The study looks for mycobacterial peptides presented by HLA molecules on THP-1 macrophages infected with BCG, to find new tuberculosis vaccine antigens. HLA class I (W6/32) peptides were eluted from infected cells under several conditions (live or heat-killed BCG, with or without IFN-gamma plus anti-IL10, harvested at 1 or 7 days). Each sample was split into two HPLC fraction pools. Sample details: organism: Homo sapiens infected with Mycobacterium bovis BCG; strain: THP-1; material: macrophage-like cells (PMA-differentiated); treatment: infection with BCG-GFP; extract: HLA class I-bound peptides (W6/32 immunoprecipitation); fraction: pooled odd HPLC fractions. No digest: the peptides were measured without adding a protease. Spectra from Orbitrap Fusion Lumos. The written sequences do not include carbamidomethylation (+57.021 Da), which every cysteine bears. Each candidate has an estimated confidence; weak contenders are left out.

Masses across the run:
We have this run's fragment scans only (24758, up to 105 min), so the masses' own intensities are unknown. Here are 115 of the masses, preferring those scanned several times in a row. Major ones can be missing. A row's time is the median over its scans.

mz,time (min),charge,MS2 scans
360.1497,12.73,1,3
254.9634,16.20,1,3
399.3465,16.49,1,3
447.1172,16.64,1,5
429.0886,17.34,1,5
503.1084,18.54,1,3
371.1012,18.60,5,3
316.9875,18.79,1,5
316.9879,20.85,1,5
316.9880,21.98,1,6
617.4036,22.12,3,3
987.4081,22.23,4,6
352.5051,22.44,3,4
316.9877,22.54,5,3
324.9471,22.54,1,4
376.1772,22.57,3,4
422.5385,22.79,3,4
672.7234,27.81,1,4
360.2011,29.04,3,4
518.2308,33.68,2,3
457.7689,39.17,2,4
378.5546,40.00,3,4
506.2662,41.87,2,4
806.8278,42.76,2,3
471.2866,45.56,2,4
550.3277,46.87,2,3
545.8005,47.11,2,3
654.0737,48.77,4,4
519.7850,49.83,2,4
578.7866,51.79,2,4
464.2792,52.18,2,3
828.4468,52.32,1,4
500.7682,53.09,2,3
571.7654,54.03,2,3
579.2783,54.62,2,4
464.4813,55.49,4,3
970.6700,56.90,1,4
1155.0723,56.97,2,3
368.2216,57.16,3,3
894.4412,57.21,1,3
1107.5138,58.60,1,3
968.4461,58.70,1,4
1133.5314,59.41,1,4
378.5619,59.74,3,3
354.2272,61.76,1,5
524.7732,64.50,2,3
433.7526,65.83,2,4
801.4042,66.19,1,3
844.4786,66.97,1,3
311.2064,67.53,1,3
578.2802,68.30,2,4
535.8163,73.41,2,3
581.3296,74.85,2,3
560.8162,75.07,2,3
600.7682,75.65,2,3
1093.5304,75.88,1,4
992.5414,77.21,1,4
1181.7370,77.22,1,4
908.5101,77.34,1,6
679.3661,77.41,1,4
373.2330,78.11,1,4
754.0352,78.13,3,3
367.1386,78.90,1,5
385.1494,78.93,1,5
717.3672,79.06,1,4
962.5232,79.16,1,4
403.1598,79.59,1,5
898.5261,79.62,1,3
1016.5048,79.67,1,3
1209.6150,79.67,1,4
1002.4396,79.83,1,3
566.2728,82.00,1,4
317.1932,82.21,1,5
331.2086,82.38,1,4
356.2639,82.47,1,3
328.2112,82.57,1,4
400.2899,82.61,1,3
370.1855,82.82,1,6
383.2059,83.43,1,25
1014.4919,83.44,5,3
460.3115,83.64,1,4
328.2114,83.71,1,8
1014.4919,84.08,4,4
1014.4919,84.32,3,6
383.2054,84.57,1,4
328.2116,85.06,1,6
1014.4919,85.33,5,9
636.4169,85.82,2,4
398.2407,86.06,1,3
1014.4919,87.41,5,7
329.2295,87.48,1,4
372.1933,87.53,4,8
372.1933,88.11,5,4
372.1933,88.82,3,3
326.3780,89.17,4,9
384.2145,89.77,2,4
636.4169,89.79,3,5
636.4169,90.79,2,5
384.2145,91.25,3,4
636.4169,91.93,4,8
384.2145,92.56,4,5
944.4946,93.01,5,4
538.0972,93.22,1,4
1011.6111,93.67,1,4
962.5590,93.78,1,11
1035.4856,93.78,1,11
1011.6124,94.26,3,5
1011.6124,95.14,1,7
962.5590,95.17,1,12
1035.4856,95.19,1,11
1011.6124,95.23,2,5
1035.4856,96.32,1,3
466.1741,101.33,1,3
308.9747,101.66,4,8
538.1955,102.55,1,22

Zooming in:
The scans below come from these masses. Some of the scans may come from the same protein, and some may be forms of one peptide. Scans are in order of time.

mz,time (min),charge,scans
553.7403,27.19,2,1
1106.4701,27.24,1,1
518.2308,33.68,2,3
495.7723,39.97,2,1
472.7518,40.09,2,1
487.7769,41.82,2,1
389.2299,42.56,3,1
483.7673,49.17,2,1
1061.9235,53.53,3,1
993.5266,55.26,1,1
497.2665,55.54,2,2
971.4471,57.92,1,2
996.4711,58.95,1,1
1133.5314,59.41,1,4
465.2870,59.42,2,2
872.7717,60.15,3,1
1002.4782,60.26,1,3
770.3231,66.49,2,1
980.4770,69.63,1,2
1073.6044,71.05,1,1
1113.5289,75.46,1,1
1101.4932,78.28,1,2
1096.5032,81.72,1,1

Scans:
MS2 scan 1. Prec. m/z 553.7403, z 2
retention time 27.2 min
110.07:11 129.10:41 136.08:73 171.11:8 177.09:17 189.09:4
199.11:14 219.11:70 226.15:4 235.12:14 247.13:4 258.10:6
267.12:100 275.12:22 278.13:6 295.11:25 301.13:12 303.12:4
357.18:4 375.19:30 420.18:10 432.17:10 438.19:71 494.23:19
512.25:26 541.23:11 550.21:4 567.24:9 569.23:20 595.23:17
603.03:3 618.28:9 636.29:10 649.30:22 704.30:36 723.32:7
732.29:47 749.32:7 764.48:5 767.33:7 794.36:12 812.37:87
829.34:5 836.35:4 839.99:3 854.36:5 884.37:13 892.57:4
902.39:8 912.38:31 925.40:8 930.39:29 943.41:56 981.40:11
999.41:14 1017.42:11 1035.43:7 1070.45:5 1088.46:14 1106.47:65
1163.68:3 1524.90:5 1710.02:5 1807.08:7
Matched peaks:
m/z 177.09: y2 +SA
m/z 278.13: y3 +T
m/z 375.19: y4 +P
m/z 512.25: y5 +H
m/z 649.30: y6 +H
m/z 812.37: y7 +Y
m/z 943.41: y8 +M
m/z 295.11: b2 +YM
m/z 595.23: b4 +YH
m/z 732.29: b5 +H
m/z 829.34: b6 +P
m/z 930.39: b7 +T
m/z 1017.42: b8 +S
m/z 357.18: y4-H2O
m/z 494.23: y5-H2O
m/z 794.36: y7-H2O
m/z 925.40: y8-H2O
m/z 912.38: b7-H2O
m/z 999.41: b8-H2O
m/z 267.12: a2
m/z 567.24: a4
m/z 704.30: a5
m/z 902.39: a7
m/z 1106.47: precursor
m/z 171.11: internal-PT-CO
m/z 189.09: internal-TS
m/z 199.11: internal-PT
m/z 235.12: internal-HP
m/z 247.13: internal-HH-CO
m/z 275.12: internal-HH
m/z 301.13: internal-YH
m/z 432.17: internal-MYH
m/z 438.19: internal-YHH
m/z 569.23: internal-MYHH
m/z 110.07: H immonium
m/z 136.08: Y immonium
Interpretation: YMYHHPTSA
Est. probability: 99%
Source protein: Plexin domain-containing protein 2 (PLXDC2, Q6UX71, Homo sapiens)

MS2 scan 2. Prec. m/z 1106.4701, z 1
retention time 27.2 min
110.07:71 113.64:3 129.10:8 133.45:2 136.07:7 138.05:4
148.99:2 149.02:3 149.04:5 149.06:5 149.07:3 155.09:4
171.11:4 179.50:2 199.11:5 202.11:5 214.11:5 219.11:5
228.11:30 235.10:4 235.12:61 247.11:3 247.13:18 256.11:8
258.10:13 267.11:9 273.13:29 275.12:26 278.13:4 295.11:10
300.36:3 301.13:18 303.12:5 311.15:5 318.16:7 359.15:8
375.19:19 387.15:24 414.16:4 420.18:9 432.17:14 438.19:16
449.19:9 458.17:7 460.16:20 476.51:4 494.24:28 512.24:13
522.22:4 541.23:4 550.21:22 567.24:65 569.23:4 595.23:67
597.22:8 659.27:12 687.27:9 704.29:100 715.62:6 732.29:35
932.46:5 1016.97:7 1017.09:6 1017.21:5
The same neutral mass as scan 1, at another charge and at about the same time. Shared peaks include scan 1's b2, b4, b5, y3, y4 and y5.
Matched peaks:
m/z 278.13: y3 +TSA
m/z 375.19: y4 +P
m/z 512.24: y5 +H
m/z 295.11: b2 +YM
m/z 458.17: b3 +Y
m/z 595.23: b4 +H
m/z 732.29: b5 +H
m/z 494.24: y5-H2O
m/z 267.11: a2
m/z 567.24: a4
m/z 704.29: a5
m/z 432.17: internal-MYH
m/z 438.19: internal-YHH
m/z 569.23: internal-MYHH
m/z 110.07: H immonium
m/z 136.07: Y immonium
Interpretation: YMYHHPTSA
Est. probability: 98%
Source protein: Plexin domain-containing protein 2 (PLXDC2, Q6UX71, Homo sapiens)

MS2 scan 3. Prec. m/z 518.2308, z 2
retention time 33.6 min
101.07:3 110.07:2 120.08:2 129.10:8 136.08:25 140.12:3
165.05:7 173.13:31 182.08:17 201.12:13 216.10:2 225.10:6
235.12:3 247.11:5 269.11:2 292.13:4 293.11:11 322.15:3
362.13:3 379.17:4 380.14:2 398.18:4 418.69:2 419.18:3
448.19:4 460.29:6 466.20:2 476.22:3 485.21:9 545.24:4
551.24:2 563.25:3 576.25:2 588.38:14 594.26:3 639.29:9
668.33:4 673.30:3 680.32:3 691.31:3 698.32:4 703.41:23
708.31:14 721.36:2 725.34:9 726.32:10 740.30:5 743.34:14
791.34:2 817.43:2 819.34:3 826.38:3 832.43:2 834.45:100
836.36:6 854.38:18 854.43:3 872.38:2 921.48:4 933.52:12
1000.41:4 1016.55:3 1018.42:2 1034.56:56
Matched peaks:
m/z 182.08: y1 +Y
m/z 551.24: y5
m/z 872.38: y8 +PHS
m/z 398.18: b3 +YPH
m/z 485.21: b4 +S
m/z 639.29: b6 +PG
m/z 726.32: b7 +S
m/z 854.38: b8 +Q
m/z 292.13: y2-H2O
m/z 293.11: y2-NH3
m/z 380.14: y3-NH3
m/z 708.31: b7-H2O
m/z 836.36: b8-H2O
m/z 418.69: b8-H2O 2+
m/z 419.18: b8-NH3 2+
m/z 698.32: a7
m/z 826.38: a8
m/z 322.15: internal-PHS
m/z 379.17: internal-HSPG
m/z 476.22: internal-PHSPG
m/z 563.25: internal-PHSPGS
m/z 101.07: Q immonium
m/z 110.07: H immonium
m/z 136.08: Y immonium
Interpretation: YPHSPGSQY
Est. probability: 99%
Source protein: Ubiquitin carboxyl-terminal hydrolase 9X (USP9X, Q93008, Homo sapiens)
Probably mixed in: TVMDKTRAL [z=2] - b2 201.12, y4 460.29, y5 588.38, y6 703.41, b7 832.43, y7 834.45, y8 933.52

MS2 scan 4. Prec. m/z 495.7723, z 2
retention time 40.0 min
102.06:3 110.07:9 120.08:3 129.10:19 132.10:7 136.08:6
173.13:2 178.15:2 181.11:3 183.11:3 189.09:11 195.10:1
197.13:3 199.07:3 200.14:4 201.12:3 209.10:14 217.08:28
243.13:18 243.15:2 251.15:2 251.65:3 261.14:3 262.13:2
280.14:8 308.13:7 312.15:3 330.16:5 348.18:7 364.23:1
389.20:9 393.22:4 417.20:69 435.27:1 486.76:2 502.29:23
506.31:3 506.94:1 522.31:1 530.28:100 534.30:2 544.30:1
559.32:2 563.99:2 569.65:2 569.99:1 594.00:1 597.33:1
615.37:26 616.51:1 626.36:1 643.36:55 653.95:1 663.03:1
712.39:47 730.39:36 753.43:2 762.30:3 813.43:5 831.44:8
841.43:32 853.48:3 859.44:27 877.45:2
Matched peaks:
m/z 132.10: y1 +L
m/z 261.14: y2 +E
m/z 348.18: y3 +S
m/z 209.10: b2 +HA
m/z 280.14: b3 +A
m/z 417.20: b4 +H
m/z 530.28: b5 +I
m/z 643.36: b6 +I
m/z 730.39: b7 +S
m/z 859.44: b8 +E
m/z 243.13: y2-H2O
m/z 330.16: y3-H2O
m/z 262.13: b3-H2O
m/z 712.39: b7-H2O
m/z 841.43: b8-H2O
m/z 181.11: a2
m/z 389.20: a4
m/z 502.29: a5
m/z 615.37: a6
m/z 831.44: a8
m/z 486.76: precursor-H2O 2+
m/z 173.13: internal-IS-CO
m/z 183.11: internal-IS-H2O
m/z 189.09: internal-SE-CO
m/z 199.07: internal-SE-H2O
m/z 201.12: internal-IS
m/z 217.08: internal-SE
m/z 251.15: internal-HI
m/z 364.23: internal-HII
m/z 393.22: internal-AAHI
m/z 435.27: internal-AHII
m/z 102.06: E immonium
m/z 110.07: H immonium
Interpretation: HAAHIISEL
Est. probability: 99%
Source protein: Far upstream element-binding protein 3 (FUBP3, Q96I24, Homo sapiens)

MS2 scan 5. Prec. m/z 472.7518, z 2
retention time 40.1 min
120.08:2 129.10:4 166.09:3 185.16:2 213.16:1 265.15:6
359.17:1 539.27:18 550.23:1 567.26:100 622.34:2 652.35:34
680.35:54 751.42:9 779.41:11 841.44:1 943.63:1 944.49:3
Matched peaks:
m/z 166.09: y1 +F
m/z 265.15: y2 +V
m/z 359.17: b3 +SDR
m/z 567.26: b5 +AH
m/z 680.35: b6 +I
m/z 779.41: b7 +V
m/z 550.23: b5-NH3
m/z 539.27: a5
m/z 652.35: a6
m/z 751.42: a7
m/z 944.49: precursor
m/z 185.16: internal-IV-CO
m/z 213.16: internal-IV
m/z 120.08: F immonium
Interpretation: SDRAHIVF
Est. probability: 65%
Alternative assignments: SDRAHLVF [35%]
Source protein: Adenylosuccinate synthetase isozyme 2 (ADSS2, P30520, Homo sapiens) (or a close relative)

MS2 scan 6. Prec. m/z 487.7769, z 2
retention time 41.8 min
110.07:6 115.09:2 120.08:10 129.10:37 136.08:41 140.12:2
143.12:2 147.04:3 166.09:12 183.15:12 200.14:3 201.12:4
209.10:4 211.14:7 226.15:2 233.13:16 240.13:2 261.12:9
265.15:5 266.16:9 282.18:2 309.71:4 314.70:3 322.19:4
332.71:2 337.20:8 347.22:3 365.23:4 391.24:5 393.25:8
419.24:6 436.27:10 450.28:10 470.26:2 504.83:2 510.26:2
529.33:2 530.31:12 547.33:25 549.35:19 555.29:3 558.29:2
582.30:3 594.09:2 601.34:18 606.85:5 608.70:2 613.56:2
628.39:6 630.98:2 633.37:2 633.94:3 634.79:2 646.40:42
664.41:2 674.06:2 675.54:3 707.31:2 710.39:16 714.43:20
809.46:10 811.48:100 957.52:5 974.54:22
Matched peaks:
m/z 166.09: y1 +F
m/z 265.15: y2 +V
m/z 393.25: y3 +K
m/z 530.31: y4 +H
m/z 601.34: y5 +A
m/z 714.43: y6 +L
m/z 811.48: y7 +P
m/z 261.12: b2 +YP
m/z 582.30: b5 +LAH
m/z 710.39: b6 +K
m/z 809.46: b7 +V
m/z 233.13: a2
m/z 974.54: precursor
m/z 183.15: internal-PL-CO
m/z 209.10: internal-AH
m/z 211.14: internal-PL
m/z 266.16: internal-HK
m/z 282.18: internal-PLA
m/z 322.19: internal-LAH
m/z 337.20: internal-AHK
m/z 365.23: internal-HKV
m/z 419.24: internal-PLAH
m/z 436.27: internal-AHKV
m/z 450.28: internal-LAHK
m/z 547.33: internal-PLAHK
m/z 646.40: internal-PLAHKV
m/z 110.07: H immonium
m/z 120.08: F immonium
m/z 136.08: Y immonium
Interpretation: YPLAHKVF
Est. probability: 99%
Source protein: Probable ATP-dependent RNA helicase DDX20 (DDX20, Q9UHI6, Homo sapiens)

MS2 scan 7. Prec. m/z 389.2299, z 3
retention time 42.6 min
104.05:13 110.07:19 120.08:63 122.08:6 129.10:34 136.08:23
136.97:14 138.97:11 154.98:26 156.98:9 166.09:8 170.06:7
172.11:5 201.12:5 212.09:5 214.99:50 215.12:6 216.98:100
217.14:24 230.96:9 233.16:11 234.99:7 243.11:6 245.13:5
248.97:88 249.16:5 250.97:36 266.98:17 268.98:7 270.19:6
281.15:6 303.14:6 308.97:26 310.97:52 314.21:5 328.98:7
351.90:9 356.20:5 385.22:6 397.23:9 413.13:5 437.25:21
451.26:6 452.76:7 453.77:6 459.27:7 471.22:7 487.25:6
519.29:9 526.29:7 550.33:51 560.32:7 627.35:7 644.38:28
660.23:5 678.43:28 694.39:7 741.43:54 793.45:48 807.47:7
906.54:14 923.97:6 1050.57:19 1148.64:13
Matched peaks:
m/z 281.15: y2 +YV
m/z 437.25: y3 +R
m/z 550.33: y4 +L
m/z 678.43: y5 +K
m/z 793.45: y6 +D
m/z 397.23: y6 2+
m/z 906.54: y7 +L
m/z 453.77: y7 2+
m/z 519.29: y8 2+ +M
m/z 243.11: b2-NH3
m/z 356.20: b3-NH3
m/z 471.22: b4-NH3
m/z 104.05: M immonium
m/z 136.08: Y immonium
Interpretation: KMLDKLRYV
Est. probability: 99%
Source protein: Dystrobrevin beta (DTNB, O60941, Homo sapiens)

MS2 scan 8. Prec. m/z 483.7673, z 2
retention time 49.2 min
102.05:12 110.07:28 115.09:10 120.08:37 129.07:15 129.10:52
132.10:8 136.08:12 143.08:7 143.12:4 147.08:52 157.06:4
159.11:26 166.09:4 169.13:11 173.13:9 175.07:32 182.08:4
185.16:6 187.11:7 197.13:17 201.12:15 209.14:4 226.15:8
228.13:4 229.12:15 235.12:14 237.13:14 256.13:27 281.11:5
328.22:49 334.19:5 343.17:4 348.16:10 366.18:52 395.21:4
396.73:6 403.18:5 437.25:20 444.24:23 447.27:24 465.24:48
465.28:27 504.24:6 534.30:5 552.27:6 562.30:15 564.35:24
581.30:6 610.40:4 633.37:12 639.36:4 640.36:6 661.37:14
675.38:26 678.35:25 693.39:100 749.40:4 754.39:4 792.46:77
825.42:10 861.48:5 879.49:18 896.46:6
Matched peaks:
m/z 132.10: y1 +L
m/z 328.22: y3 +PV
m/z 465.28: y4 +H
m/z 564.35: y5 +V
m/z 693.39: y6 +E
m/z 792.46: y7 +V
m/z 396.73: y7 2+
m/z 879.49: y8 +S
m/z 175.07: b2 +SS
m/z 403.18: b4 +VE
m/z 447.27: y4-H2O
m/z 675.38: y6-H2O
m/z 861.48: y8-H2O
m/z 157.06: b2-H2O
m/z 256.13: b3-H2O
m/z 147.08: a2
m/z 159.11: internal-SV-CO
m/z 169.13: internal-PV-CO
m/z 187.11: internal-SV
m/z 197.13: internal-PV
m/z 201.12: internal-VE-CO
m/z 209.14: internal-VH-CO
m/z 229.12: internal-VE
m/z 235.12: internal-HP
m/z 237.13: internal-VH
m/z 334.19: internal-VHP
m/z 348.16: internal-EVH-H2O
m/z 366.18: internal-EVH
m/z 465.24: internal-VEVH
m/z 102.05: E immonium
m/z 110.07: H immonium
Interpretation: SSVEVHPVL
Est. probability: 99%
Source protein: YTH domain-containing family protein 3 (YTHDF3, Q7Z739, Homo sapiens)

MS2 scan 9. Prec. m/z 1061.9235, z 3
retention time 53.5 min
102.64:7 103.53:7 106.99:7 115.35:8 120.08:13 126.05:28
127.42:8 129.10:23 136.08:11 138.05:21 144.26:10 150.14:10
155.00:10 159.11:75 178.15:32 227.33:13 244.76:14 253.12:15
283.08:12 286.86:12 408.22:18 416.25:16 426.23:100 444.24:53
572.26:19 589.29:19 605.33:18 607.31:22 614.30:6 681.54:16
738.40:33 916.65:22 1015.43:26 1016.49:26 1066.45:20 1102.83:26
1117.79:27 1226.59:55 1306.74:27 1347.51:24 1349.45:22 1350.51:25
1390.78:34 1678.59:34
Matched peaks: none made
Interpretation: unassigned

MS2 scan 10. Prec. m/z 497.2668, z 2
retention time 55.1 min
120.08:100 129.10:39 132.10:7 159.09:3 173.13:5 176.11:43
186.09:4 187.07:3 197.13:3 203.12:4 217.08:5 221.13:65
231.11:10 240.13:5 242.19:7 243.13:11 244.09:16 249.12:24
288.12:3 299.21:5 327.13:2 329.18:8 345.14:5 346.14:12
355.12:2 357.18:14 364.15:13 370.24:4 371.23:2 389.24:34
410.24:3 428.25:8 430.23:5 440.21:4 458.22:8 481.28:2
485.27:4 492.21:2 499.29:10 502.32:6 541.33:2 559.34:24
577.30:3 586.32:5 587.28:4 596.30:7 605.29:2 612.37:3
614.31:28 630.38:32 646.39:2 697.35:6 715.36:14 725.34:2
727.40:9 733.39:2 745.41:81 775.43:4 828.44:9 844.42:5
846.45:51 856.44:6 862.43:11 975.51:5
Matched peaks:
m/z 132.10: y1 +L
m/z 389.24: y3 +KE
m/z 502.32: y4 +L
m/z 559.34: y5 +G
m/z 630.38: y6 +A
m/z 745.41: y7 +D
m/z 846.45: y8 +T
m/z 249.12: b2 +FT
m/z 364.15: b3 +D
m/z 492.21: b5 +AG
m/z 605.29: b6 +L
m/z 733.39: b7 +K
m/z 862.43: b8 +E
m/z 243.13: y2-H2O
m/z 371.23: y3-H2O
m/z 541.33: y5-H2O
m/z 612.37: y6-H2O
m/z 727.40: y7-H2O
m/z 828.44: y8-H2O
m/z 231.11: b2-H2O
m/z 346.14: b3-H2O
m/z 587.28: b6-H2O
m/z 844.42: b8-H2O
m/z 221.13: a2
m/z 577.30: a6
m/z 187.07: internal-DA
m/z 217.08: internal-TD
m/z 242.19: internal-LK
m/z 244.09: internal-DAG
m/z 288.12: internal-TDA
m/z 299.21: internal-GLK
m/z 345.14: internal-TDAG
m/z 357.18: internal-DAGL
m/z 370.24: internal-AGLK
m/z 428.25: internal-GLKE
m/z 120.08: F immonium
Interpretation: FTDAGLKEL
Est. probability: 99%
Source protein: eIF5-mimic protein 1 (BZW2, Q9Y6E2, Homo sapiens)

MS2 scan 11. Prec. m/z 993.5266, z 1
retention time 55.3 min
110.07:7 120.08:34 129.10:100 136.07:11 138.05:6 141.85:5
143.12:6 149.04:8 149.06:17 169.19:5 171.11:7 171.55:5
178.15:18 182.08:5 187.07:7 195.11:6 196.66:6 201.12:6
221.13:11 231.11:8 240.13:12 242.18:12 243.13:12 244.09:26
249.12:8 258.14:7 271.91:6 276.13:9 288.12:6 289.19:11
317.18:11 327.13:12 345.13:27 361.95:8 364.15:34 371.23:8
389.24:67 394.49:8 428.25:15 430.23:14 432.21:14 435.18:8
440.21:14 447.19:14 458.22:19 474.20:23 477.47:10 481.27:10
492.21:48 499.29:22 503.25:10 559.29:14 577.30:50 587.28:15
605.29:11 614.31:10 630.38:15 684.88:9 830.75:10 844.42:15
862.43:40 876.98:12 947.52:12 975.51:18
Same neutral mass as scan 10, at another charge and at about the same time. Shared peaks include that scan's b2, b3, b5, b6, b8, y3 and y6.
Matched peaks:
m/z 389.24: y3 +KEL
m/z 630.38: y6 +AGL
m/z 249.12: b2 +FT
m/z 364.15: b3 +D
m/z 435.18: b4 +A
m/z 492.21: b5 +G
m/z 605.29: b6 +L
m/z 862.43: b8 +KE
m/z 243.13: y2-H2O
m/z 371.23: y3-H2O
m/z 474.20: b5-H2O
m/z 587.28: b6-H2O
m/z 844.42: b8-H2O
m/z 221.13: a2
m/z 577.30: a6
m/z 975.51: precursor-H2O
m/z 244.09: internal-DAG
m/z 288.12: internal-TDA
m/z 428.25: internal-GLKE
m/z 120.08: F immonium
Interpretation: FTDAGLKEL
Est. probability: 99%
Source protein: eIF5-mimic protein 1 (BZW2, Q9Y6E2, Homo sapiens)

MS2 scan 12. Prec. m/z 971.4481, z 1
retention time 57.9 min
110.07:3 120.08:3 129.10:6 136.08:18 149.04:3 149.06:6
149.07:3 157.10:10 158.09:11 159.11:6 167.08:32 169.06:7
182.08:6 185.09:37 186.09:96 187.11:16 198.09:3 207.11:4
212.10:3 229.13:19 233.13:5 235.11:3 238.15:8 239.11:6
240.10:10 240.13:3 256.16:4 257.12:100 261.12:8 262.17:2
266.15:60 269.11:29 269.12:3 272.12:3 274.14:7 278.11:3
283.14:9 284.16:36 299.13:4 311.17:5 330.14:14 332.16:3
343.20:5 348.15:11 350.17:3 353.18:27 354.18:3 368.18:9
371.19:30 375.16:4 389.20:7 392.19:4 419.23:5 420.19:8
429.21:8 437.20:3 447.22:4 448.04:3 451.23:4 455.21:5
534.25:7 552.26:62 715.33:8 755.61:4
Matched peaks:
m/z 182.08: y1 +Y
m/z 269.11: y2 +S
m/z 368.18: y3 +V
m/z 455.21: y4 +S
m/z 552.26: y5 +P
m/z 715.33: y6 +Y
m/z 186.09: b2 +NA
m/z 257.12: b3 +A
m/z 420.19: b4 +Y
m/z 350.17: y3-H2O
m/z 437.20: y4-H2O
m/z 534.25: y5-H2O
m/z 158.09: a2
m/z 229.13: a3
m/z 392.19: a4
m/z 157.10: internal-PS-CO
m/z 159.11: internal-SV-CO
m/z 167.08: internal-PS-H2O
m/z 185.09: internal-PS
m/z 187.11: internal-SV
m/z 207.11: internal-AY-CO
m/z 233.13: internal-YP-CO
m/z 235.11: internal-AY
m/z 261.12: internal-YP
m/z 266.15: internal-PSV-H2O
m/z 274.14: internal-SVS
m/z 284.16: internal-PSV
m/z 330.14: internal-YPS-H2O
m/z 332.16: internal-AYP
m/z 348.15: internal-YPS
m/z 371.19: internal-PSVS
m/z 447.22: internal-YPSV
m/z 136.08: Y immonium
Interpretation: NAAYPSVSY
Est. probability: 99%
Source protein: Protein transport protein Sec24B (SEC24B, O95487, Homo sapiens)

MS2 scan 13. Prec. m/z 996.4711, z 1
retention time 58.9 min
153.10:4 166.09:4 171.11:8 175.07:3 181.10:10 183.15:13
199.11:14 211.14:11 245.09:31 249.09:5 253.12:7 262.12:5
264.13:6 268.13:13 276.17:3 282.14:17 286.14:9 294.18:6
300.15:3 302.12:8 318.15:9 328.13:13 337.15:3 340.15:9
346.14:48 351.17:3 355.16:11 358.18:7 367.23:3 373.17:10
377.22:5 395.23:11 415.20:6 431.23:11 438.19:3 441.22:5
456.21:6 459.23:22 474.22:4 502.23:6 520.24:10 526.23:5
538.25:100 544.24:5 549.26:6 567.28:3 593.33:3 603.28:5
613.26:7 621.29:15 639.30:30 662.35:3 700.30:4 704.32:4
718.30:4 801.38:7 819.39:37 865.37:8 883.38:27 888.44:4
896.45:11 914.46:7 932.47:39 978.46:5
Matched peaks:
m/z 166.09: y1 +F
m/z 253.12: y2 +S
m/z 340.15: y3 +S
m/z 538.25: y5 +PT
m/z 639.30: y6 +T
m/z 883.38: y8 +PM[Oxidation]
m/z 211.14: b2 +IP
m/z 358.18: b3 +M[Oxidation]
m/z 459.23: b4 +T
m/z 520.24: y5-H2O
m/z 621.29: y6-H2O
m/z 819.39: y8-CH4SO
m/z 865.37: y8-H2O
m/z 294.18: b3-CH4SO
m/z 395.23: b4-CH4SO
m/z 441.22: b4-H2O
m/z 593.33: b6-CH4SO
m/z 183.15: a2
m/z 431.23: a4
m/z 932.47: precursor-CH4SO
m/z 978.46: precursor-H2O
m/z 268.13: internal-PTS-H2O
m/z 282.14: internal-TPT-H2O
m/z 286.14: internal-PTS
m/z 300.15: internal-TPT
m/z 328.13: internal-PM[Oxidation]T-H2O
m/z 346.14: internal-PM[Oxidation]T
m/z 373.17: internal-PTSS
m/z 544.24: internal-PM[Oxidation]TPT
Interpretation: IPM[Oxidation]TPTSSF
Est. probability: 99%
Source protein: Interferon regulatory factor 2-binding protein 2 (IRF2BP2, Q7Z5L9, Homo sapiens)

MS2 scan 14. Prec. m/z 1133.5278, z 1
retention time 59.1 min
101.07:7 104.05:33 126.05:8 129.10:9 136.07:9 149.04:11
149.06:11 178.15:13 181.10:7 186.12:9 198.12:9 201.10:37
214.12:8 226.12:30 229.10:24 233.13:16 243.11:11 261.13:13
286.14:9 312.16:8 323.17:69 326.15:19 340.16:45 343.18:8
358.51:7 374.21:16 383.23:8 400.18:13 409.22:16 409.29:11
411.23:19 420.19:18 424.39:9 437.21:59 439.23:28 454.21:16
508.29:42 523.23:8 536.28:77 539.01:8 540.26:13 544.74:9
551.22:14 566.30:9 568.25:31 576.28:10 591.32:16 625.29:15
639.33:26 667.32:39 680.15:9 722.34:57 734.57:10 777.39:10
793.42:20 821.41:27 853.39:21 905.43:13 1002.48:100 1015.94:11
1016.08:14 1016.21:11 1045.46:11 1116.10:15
Matched peaks:
m/z 905.43: y8
m/z 1002.48: y9 +P
m/z 229.10: b2 +MP
m/z 326.15: b3 +P
m/z 454.21: b4 +Q
m/z 568.25: b5 +N
m/z 667.32: b6 +V
m/z 853.39: b8 +GE
m/z 551.22: b5-NH3
m/z 201.10: a2
m/z 540.26: a5
m/z 639.33: a6
m/z 286.14: internal-VGE
m/z 323.17: internal-PPQ
m/z 340.16: internal-PQN
m/z 400.18: internal-NVGE
m/z 437.21: internal-PPQN
m/z 439.23: internal-PQNV
m/z 536.28: internal-PPQNV
m/z 625.29: internal-PQNVGE
m/z 101.07: Q immonium
m/z 104.05: M immonium
m/z 136.07: Y immonium
Interpretation: MPPQNVGEVY
Est. probability: 99%
Source protein: Adenylosuccinate synthetase isozyme 2 (ADSS2, P30520, Homo sapiens)

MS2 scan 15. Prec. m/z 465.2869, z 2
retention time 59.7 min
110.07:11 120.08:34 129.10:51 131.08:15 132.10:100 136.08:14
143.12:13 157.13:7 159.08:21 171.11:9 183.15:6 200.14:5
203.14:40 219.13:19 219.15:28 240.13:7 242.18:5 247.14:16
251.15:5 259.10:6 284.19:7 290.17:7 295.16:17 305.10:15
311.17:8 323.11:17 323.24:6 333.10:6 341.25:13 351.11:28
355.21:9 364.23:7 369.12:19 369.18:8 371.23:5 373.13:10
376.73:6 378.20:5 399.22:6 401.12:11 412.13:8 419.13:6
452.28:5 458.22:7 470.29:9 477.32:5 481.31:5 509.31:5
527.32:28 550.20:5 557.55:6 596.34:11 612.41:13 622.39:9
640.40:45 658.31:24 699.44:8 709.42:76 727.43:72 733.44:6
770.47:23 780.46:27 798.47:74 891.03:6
Matched peaks:
m/z 132.10: y1 +L
m/z 203.14: y2 +A
m/z 290.17: y3 +S
m/z 242.18: b2 +KL
m/z 341.25: b3 +V
m/z 470.29: b4 +E
m/z 527.32: b5 +G
m/z 640.40: b6 +L
m/z 727.43: b7 +S
m/z 798.47: b8 +A
m/z 323.24: b3-H2O
m/z 452.28: b4-H2O
m/z 509.31: b5-H2O
m/z 622.39: b6-H2O
m/z 709.42: b7-H2O
m/z 355.21: b7-H2O 2+
m/z 780.46: b8-H2O
m/z 612.41: a6
m/z 699.44: a7
m/z 770.47: a8
m/z 131.08: internal-SA-CO
m/z 143.12: internal-GL-CO
m/z 159.08: internal-SA
m/z 171.11: internal-GL
m/z 399.22: internal-LVEG
Interpretation: KLVEGLSAL
Est. probability: 99%
Source protein: Thymidine phosphorylase (TYMP, P19971, Homo sapiens)

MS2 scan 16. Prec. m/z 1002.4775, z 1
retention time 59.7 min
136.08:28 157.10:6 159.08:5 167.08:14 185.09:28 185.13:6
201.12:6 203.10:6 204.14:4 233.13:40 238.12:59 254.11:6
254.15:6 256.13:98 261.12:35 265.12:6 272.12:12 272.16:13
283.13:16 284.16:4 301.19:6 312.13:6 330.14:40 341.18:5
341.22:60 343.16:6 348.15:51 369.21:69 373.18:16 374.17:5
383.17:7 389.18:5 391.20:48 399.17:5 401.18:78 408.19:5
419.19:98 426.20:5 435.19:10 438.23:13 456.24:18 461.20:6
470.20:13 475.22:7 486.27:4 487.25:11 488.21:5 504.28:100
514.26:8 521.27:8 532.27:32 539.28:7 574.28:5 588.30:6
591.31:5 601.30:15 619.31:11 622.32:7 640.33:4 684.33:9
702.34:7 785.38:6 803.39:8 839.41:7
Matched peaks:
m/z 283.13: y2 +TY
m/z 839.41: y8
m/z 261.12: b2 +YP
m/z 348.15: b3 +S
m/z 419.19: b4 +A
m/z 532.27: b5 +I
m/z 619.31: b6 +S
m/z 265.12: y2-H2O
m/z 401.18: b4-H2O
m/z 514.26: b5-H2O
m/z 601.30: b6-H2O
m/z 702.34: b7-H2O
m/z 803.39: b8-H2O
m/z 233.13: a2
m/z 391.20: a4
m/z 504.28: a5
m/z 591.31: a6
m/z 238.12: internal-PSA-H2O
m/z 254.15: internal-SAI-H2O
m/z 256.13: internal-PSA
m/z 272.16: internal-SAI
m/z 369.21: internal-PSAI
m/z 456.24: internal-PSAIS
m/z 136.08: Y immonium
Interpretation: YPSAISTTY
Est. probability: 99%
Source protein: Myocyte-specific enhancer factor 2C (MEF2C, Q06413, Homo sapiens)

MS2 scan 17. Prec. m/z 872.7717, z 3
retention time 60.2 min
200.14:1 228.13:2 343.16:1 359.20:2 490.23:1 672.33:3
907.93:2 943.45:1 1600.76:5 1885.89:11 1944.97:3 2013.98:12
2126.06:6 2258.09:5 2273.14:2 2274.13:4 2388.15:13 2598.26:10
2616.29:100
Matched peaks:
m/z 359.20: y3 +PRS
m/z 672.33: y6 +SPE
m/z 1600.76: y15
m/z 907.93: y17 2+ +VD
m/z 1885.89: y18 +A
m/z 943.45: y18 2+
m/z 2013.98: y19 +K
m/z 2274.13: y21 +FL
m/z 228.13: b2 +NL
m/z 343.16: b3 +D
m/z 490.23: b4 +F
m/z 1944.97: b18
m/z 2258.09: b21 +SPE
m/z 200.14: a2
m/z 2616.29: precursor
Interpretation: NLDFLKAVDTNRASVGQDSPEPRS
Est. probability: 90%
Source protein: Plexin domain-containing protein 2 (PLXDC2, Q6UX71, Homo sapiens)

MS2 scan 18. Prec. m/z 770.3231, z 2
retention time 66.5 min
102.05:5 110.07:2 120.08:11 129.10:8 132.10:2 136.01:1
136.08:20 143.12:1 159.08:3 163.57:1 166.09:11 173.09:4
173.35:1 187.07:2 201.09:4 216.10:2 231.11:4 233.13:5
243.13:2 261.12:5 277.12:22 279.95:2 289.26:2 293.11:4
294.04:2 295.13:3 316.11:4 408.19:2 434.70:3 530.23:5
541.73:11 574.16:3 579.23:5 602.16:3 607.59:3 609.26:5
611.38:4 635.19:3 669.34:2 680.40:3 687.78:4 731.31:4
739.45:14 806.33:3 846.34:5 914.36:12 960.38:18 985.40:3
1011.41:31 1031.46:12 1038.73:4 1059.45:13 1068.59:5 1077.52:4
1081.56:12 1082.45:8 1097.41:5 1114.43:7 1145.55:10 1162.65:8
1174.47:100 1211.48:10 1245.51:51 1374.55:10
Matched peaks:
m/z 166.09: y1 +F
m/z 295.13: y2 +E
m/z 261.12: b2 +YP
m/z 408.19: b3 +F
m/z 731.31: b6 +EGH
m/z 846.34: b7 +D
m/z 960.38: b8 +N
m/z 1059.45: b9 +V
m/z 530.23: b9 2+
m/z 1174.47: b10 +D
m/z 1245.51: b11 +A
m/z 1374.55: b12 +E
m/z 687.78: b12 2+
m/z 277.12: y2-H2O
m/z 985.40: y9-H2O
m/z 1114.43: y10-H2O
m/z 579.23: b10-NH3 2+
m/z 233.13: a2
m/z 1031.46: a9
m/z 159.08: internal-EG-CO
m/z 173.09: internal-AE-CO
m/z 187.07: internal-EG
m/z 201.09: internal-AE
m/z 316.11: internal-DAE
m/z 102.05: E immonium
m/z 110.07: H immonium
m/z 120.08: F immonium
m/z 136.08: Y immonium
Interpretation: YPFEGHDNVDAEF
Est. probability: 99%
Source protein: Gamma-secretase-activating protein (GSAP, A4D1B5, Homo sapiens)

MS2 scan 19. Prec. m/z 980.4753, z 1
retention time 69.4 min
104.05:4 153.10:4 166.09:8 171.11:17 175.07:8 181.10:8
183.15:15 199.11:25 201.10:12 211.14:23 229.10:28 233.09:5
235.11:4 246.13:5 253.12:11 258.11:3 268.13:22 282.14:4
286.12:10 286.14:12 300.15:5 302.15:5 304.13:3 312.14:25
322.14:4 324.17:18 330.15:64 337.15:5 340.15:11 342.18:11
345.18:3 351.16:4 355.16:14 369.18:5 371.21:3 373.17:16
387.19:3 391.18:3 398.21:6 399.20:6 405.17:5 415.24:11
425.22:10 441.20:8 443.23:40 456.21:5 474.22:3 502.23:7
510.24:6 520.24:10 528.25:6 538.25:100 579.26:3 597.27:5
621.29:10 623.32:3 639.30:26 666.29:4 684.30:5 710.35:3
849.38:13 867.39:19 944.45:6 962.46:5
Relative to scan 13, this peptide measures about 16.00 Da lighter. Recurring here: scan 13's b2, y1, y2, y3, y5 and y6. Moved by the same mass: that scan's b3 to 342.18, b4 to 443.23, y8 to 867.39.
Matched peaks:
m/z 166.09: y1 +F
m/z 253.12: y2 +S
m/z 340.15: y3 +S
m/z 441.20: y4 +T
m/z 538.25: y5 +P
m/z 639.30: y6 +T
m/z 867.39: y8 +PM
m/z 211.14: b2 +IP
m/z 342.18: b3 +M
m/z 443.23: b4 +T
m/z 235.11: y2-H2O
m/z 322.14: y3-H2O
m/z 520.24: y5-H2O
m/z 621.29: y6-H2O
m/z 849.38: y8-H2O
m/z 425.22: b4-H2O
m/z 623.32: b6-H2O
m/z 710.35: b7-H2O
m/z 183.15: a2
m/z 415.24: a4
m/z 962.46: precursor-H2O
m/z 171.11: internal-TP-CO
m/z 175.07: internal-SS
m/z 181.10: internal-TP-H2O
m/z 199.11: internal-TP
m/z 201.10: internal-PM-CO
m/z 229.10: internal-PM
m/z 233.09: internal-MT
m/z 268.13: internal-PTS-H2O
m/z 282.14: internal-TPT-H2O
m/z 286.14: internal-PTS
m/z 300.15: internal-TPT
m/z 312.14: internal-PMT-H2O
m/z 330.15: internal-PMT
m/z 373.17: internal-PTSS
m/z 387.19: internal-TPTS
m/z 528.25: internal-PMTPT
m/z 104.05: M immonium
Interpretation: IPMTPTSSF
Est. probability: 99%
Source protein: Interferon regulatory factor 2-binding protein 2 (IRF2BP2, Q7Z5L9, Homo sapiens)

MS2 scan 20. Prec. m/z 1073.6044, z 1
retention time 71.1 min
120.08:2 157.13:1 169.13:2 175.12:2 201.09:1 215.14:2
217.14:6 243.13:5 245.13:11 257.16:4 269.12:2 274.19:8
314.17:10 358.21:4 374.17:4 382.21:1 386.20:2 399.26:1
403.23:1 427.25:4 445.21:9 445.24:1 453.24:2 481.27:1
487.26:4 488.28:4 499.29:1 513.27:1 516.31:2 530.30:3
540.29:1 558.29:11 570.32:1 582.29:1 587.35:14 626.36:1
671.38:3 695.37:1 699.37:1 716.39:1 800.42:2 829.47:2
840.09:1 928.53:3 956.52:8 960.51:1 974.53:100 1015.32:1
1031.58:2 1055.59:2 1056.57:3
Matched peaks:
m/z 274.19: y2 +RV
m/z 403.23: y3 +E
m/z 516.31: y4 +L
m/z 587.35: y5 +A
m/z 716.39: y6 +E
m/z 829.47: y7 +L
m/z 960.51: y8 +M
m/z 245.13: b2 +IM
m/z 358.21: b3 +L
m/z 487.26: b4 +E
m/z 558.29: b5 +A
m/z 671.38: b6 +L
m/z 800.42: b7 +E
m/z 956.52: b8 +R
m/z 499.29: y4-NH3
m/z 570.32: y5-NH3
m/z 699.37: y6-NH3
m/z 540.29: b5-H2O
m/z 217.14: a2
m/z 530.30: a5
m/z 928.53: a8
m/z 1055.59: precursor-H2O
m/z 1056.57: precursor-NH3
m/z 314.17: internal-LEA
m/z 374.17: internal-MLE
m/z 427.25: internal-LEAL
m/z 445.21: internal-MLEA
Interpretation: IMLEALERV
Est. probability: 99%
Source protein: Putative small nuclear ribonucleoprotein G-like protein 15 (SNRPGP15, A8MWD9, Homo sapiens) (or a close relative)

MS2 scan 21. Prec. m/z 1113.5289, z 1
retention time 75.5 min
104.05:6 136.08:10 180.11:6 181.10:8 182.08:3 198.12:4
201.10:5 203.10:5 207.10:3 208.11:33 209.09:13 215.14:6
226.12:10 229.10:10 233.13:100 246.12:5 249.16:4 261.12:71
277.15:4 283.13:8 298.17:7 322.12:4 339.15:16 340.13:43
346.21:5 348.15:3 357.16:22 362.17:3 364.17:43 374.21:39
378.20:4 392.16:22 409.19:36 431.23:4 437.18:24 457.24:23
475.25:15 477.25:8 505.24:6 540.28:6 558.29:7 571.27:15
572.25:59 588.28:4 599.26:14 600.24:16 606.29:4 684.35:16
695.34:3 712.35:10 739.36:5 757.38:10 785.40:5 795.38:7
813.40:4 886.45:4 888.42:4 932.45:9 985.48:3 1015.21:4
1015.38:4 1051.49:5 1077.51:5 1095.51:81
Matched peaks:
m/z 182.08: y1 +Y
m/z 283.13: y2 +T
m/z 757.38: y6
m/z 888.42: y7 +M
m/z 226.12: b2 +QP
m/z 357.16: b3 +M
m/z 932.45: b8
m/z 739.36: y6-H2O
m/z 437.18: b4-NH3
m/z 599.26: b5-H2O
m/z 600.24: b5-NH3
m/z 712.35: b6-H2O
m/z 198.12: a2
m/z 1095.51: precursor-H2O
m/z 374.21: internal-PYL
m/z 378.20: internal-YLT
m/z 392.16: internal-MPY
m/z 475.25: internal-PYLT
m/z 505.24: internal-MPYL
m/z 104.05: M immonium
m/z 136.08: Y immonium
Interpretation: QPMPYLTTY
Est. probability: 99%
Source protein: YTH domain-containing family protein 3 (YTHDF3, Q7Z739, Homo sapiens)

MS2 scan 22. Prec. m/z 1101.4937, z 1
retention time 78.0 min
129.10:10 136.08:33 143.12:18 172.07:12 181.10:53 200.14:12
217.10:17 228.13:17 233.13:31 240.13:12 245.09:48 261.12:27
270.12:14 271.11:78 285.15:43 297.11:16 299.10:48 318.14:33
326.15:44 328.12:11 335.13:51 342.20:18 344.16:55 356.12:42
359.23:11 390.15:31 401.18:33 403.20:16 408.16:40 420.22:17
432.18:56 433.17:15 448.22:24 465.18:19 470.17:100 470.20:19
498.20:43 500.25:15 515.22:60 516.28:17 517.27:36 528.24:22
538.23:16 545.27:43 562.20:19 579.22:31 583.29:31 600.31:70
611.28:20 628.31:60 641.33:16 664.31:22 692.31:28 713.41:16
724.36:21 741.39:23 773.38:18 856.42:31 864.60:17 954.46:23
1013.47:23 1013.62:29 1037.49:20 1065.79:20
Matched peaks:
m/z 297.11: y2 +DY
m/z 954.46: y8
m/z 245.09: b2 +M[Oxidation]P
m/z 408.16: b3 +Y
m/z 465.18: b4 +G
m/z 579.22: b5 +N
m/z 692.31: b6 +L
m/z 181.10: b2-CH4SO
m/z 344.16: b3-CH4SO
m/z 401.18: b4-CH4SO
m/z 515.22: b5-CH4SO
m/z 562.20: b5-NH3
m/z 628.31: b6-CH4SO
m/z 741.39: b7-CH4SO
m/z 856.42: b8-CH4SO
m/z 217.10: a2
m/z 664.31: a6
m/z 1037.49: precursor-CH4SO
m/z 136.08: Y immonium
Interpretation: M[Oxidation]PYGNLLDY
Est. probability: 90%
Source protein: Tyrosine-protein kinase ABL2 (ABL2, P42684, Homo sapiens)

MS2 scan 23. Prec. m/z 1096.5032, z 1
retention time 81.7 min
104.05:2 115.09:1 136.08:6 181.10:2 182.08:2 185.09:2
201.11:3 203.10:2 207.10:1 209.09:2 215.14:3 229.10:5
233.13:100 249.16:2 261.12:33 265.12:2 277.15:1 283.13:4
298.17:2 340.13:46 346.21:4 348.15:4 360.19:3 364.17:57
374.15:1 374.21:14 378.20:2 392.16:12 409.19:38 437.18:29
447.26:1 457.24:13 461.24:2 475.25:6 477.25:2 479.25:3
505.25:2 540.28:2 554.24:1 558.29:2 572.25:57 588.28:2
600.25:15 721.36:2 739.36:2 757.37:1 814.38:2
Relative to scan 21, this peptide measures about 17.03 Da lighter. Shared peaks include scan 21's y1, y2 and y6. Moved by the same mass: scan 21's b2 to 209.09, b3 to 340.13.
Matched peaks:
m/z 182.08: y1 +Y
m/z 283.13: y2 +T
m/z 757.37: y6
m/z 209.09: b2 +[Gln->pyro-Glu]-QP
m/z 340.13: b3 +M
m/z 437.18: b4 +P
m/z 600.25: b5 +Y
m/z 814.38: b7 +LT
m/z 265.12: y2-H2O
m/z 479.25: y4-H2O
m/z 739.36: y6-H2O
m/z 181.10: a2
m/z 409.19: a4
m/z 572.25: a5
m/z 360.19: internal-YLT-H2O
m/z 374.21: internal-PYL
m/z 378.20: internal-YLT
m/z 392.16: internal-MPY
m/z 475.25: internal-PYLT
m/z 505.25: internal-MPYL
m/z 104.05: M immonium
m/z 136.08: Y immonium
Interpretation: [Gln->pyro-Glu]-QPMPYLTTY
Est. probability: 99%
Source protein: YTH domain-containing family protein 3 (YTHDF3, Q7Z739, Homo sapiens)

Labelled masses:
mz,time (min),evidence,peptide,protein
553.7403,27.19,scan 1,YMYHHPTSA,PLXDC2
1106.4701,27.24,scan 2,YMYHHPTSA,PLXDC2
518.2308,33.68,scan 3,YPHSPGSQY,USP9X
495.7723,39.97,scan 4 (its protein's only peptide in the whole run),HAAHIISEL,FUBP3 (rests on one peptide)
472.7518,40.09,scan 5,SDRAHIVF (I or L uncertain),ADSS2 (or a close relative)
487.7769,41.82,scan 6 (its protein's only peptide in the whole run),YPLAHKVF,DDX20 (rests on one peptide)
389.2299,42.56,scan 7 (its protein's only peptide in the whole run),KMLDKLRYV,DTNB (rests on one peptide)
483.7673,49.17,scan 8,SSVEVHPVL,YTHDF3
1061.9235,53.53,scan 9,unassigned,-
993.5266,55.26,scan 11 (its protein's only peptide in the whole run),FTDAGLKEL,BZW2 (rests on one peptide)
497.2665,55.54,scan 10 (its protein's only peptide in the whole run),FTDAGLKEL,BZW2 (rests on one peptide)
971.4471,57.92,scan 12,NAAYPSVSY,SEC24B
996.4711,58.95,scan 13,IPM[Oxidation]TPTSSF,IRF2BP2
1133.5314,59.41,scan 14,MPPQNVGEVY,ADSS2
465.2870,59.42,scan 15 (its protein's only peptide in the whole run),KLVEGLSAL,TYMP (rests on one peptide)
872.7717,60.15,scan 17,NLDFLKAVDTNRASVGQDSPEPRS,PLXDC2
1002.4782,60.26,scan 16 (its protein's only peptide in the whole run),YPSAISTTY,MEF2C (rests on one peptide)
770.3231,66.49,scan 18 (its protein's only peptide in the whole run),YPFEGHDNVDAEF,GSAP (rests on one peptide)
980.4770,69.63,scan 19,IPMTPTSSF,IRF2BP2
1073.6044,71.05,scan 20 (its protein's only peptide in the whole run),IMLEALERV,SNRPGP15 (or a close relative) (rests on one peptide)
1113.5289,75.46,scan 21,QPMPYLTTY,YTHDF3
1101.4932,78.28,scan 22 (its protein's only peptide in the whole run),M[Oxidation]PYGNLLDY,ABL2 (rests on one peptide)
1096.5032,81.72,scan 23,[Gln->pyro-Glu]-QPMPYLTTY,YTHDF3

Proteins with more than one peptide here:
- Scans 1, 2 and 17: 2 peptides of Plexin domain-containing protein 2 (PLXDC2, Q6UX71, Homo sapiens). These scans cover residues 68-91 and 476-484 of its 529 residues.
- Scans 5 and 14: 2 peptides of Adenylosuccinate synthetase isozyme 2 (ADSS2, P30520, Homo sapiens). These scans cover residues 130-137 and 285-294 of its 456 residues. 1 of the peptides could also come from a close relative.
- Scans 8, 21 and 23: 2 peptides of YTH domain-containing family protein 3 (YTHDF3, Q7Z739, Homo sapiens). These scans cover residues 82-90 and 387-395 of its 585 residues.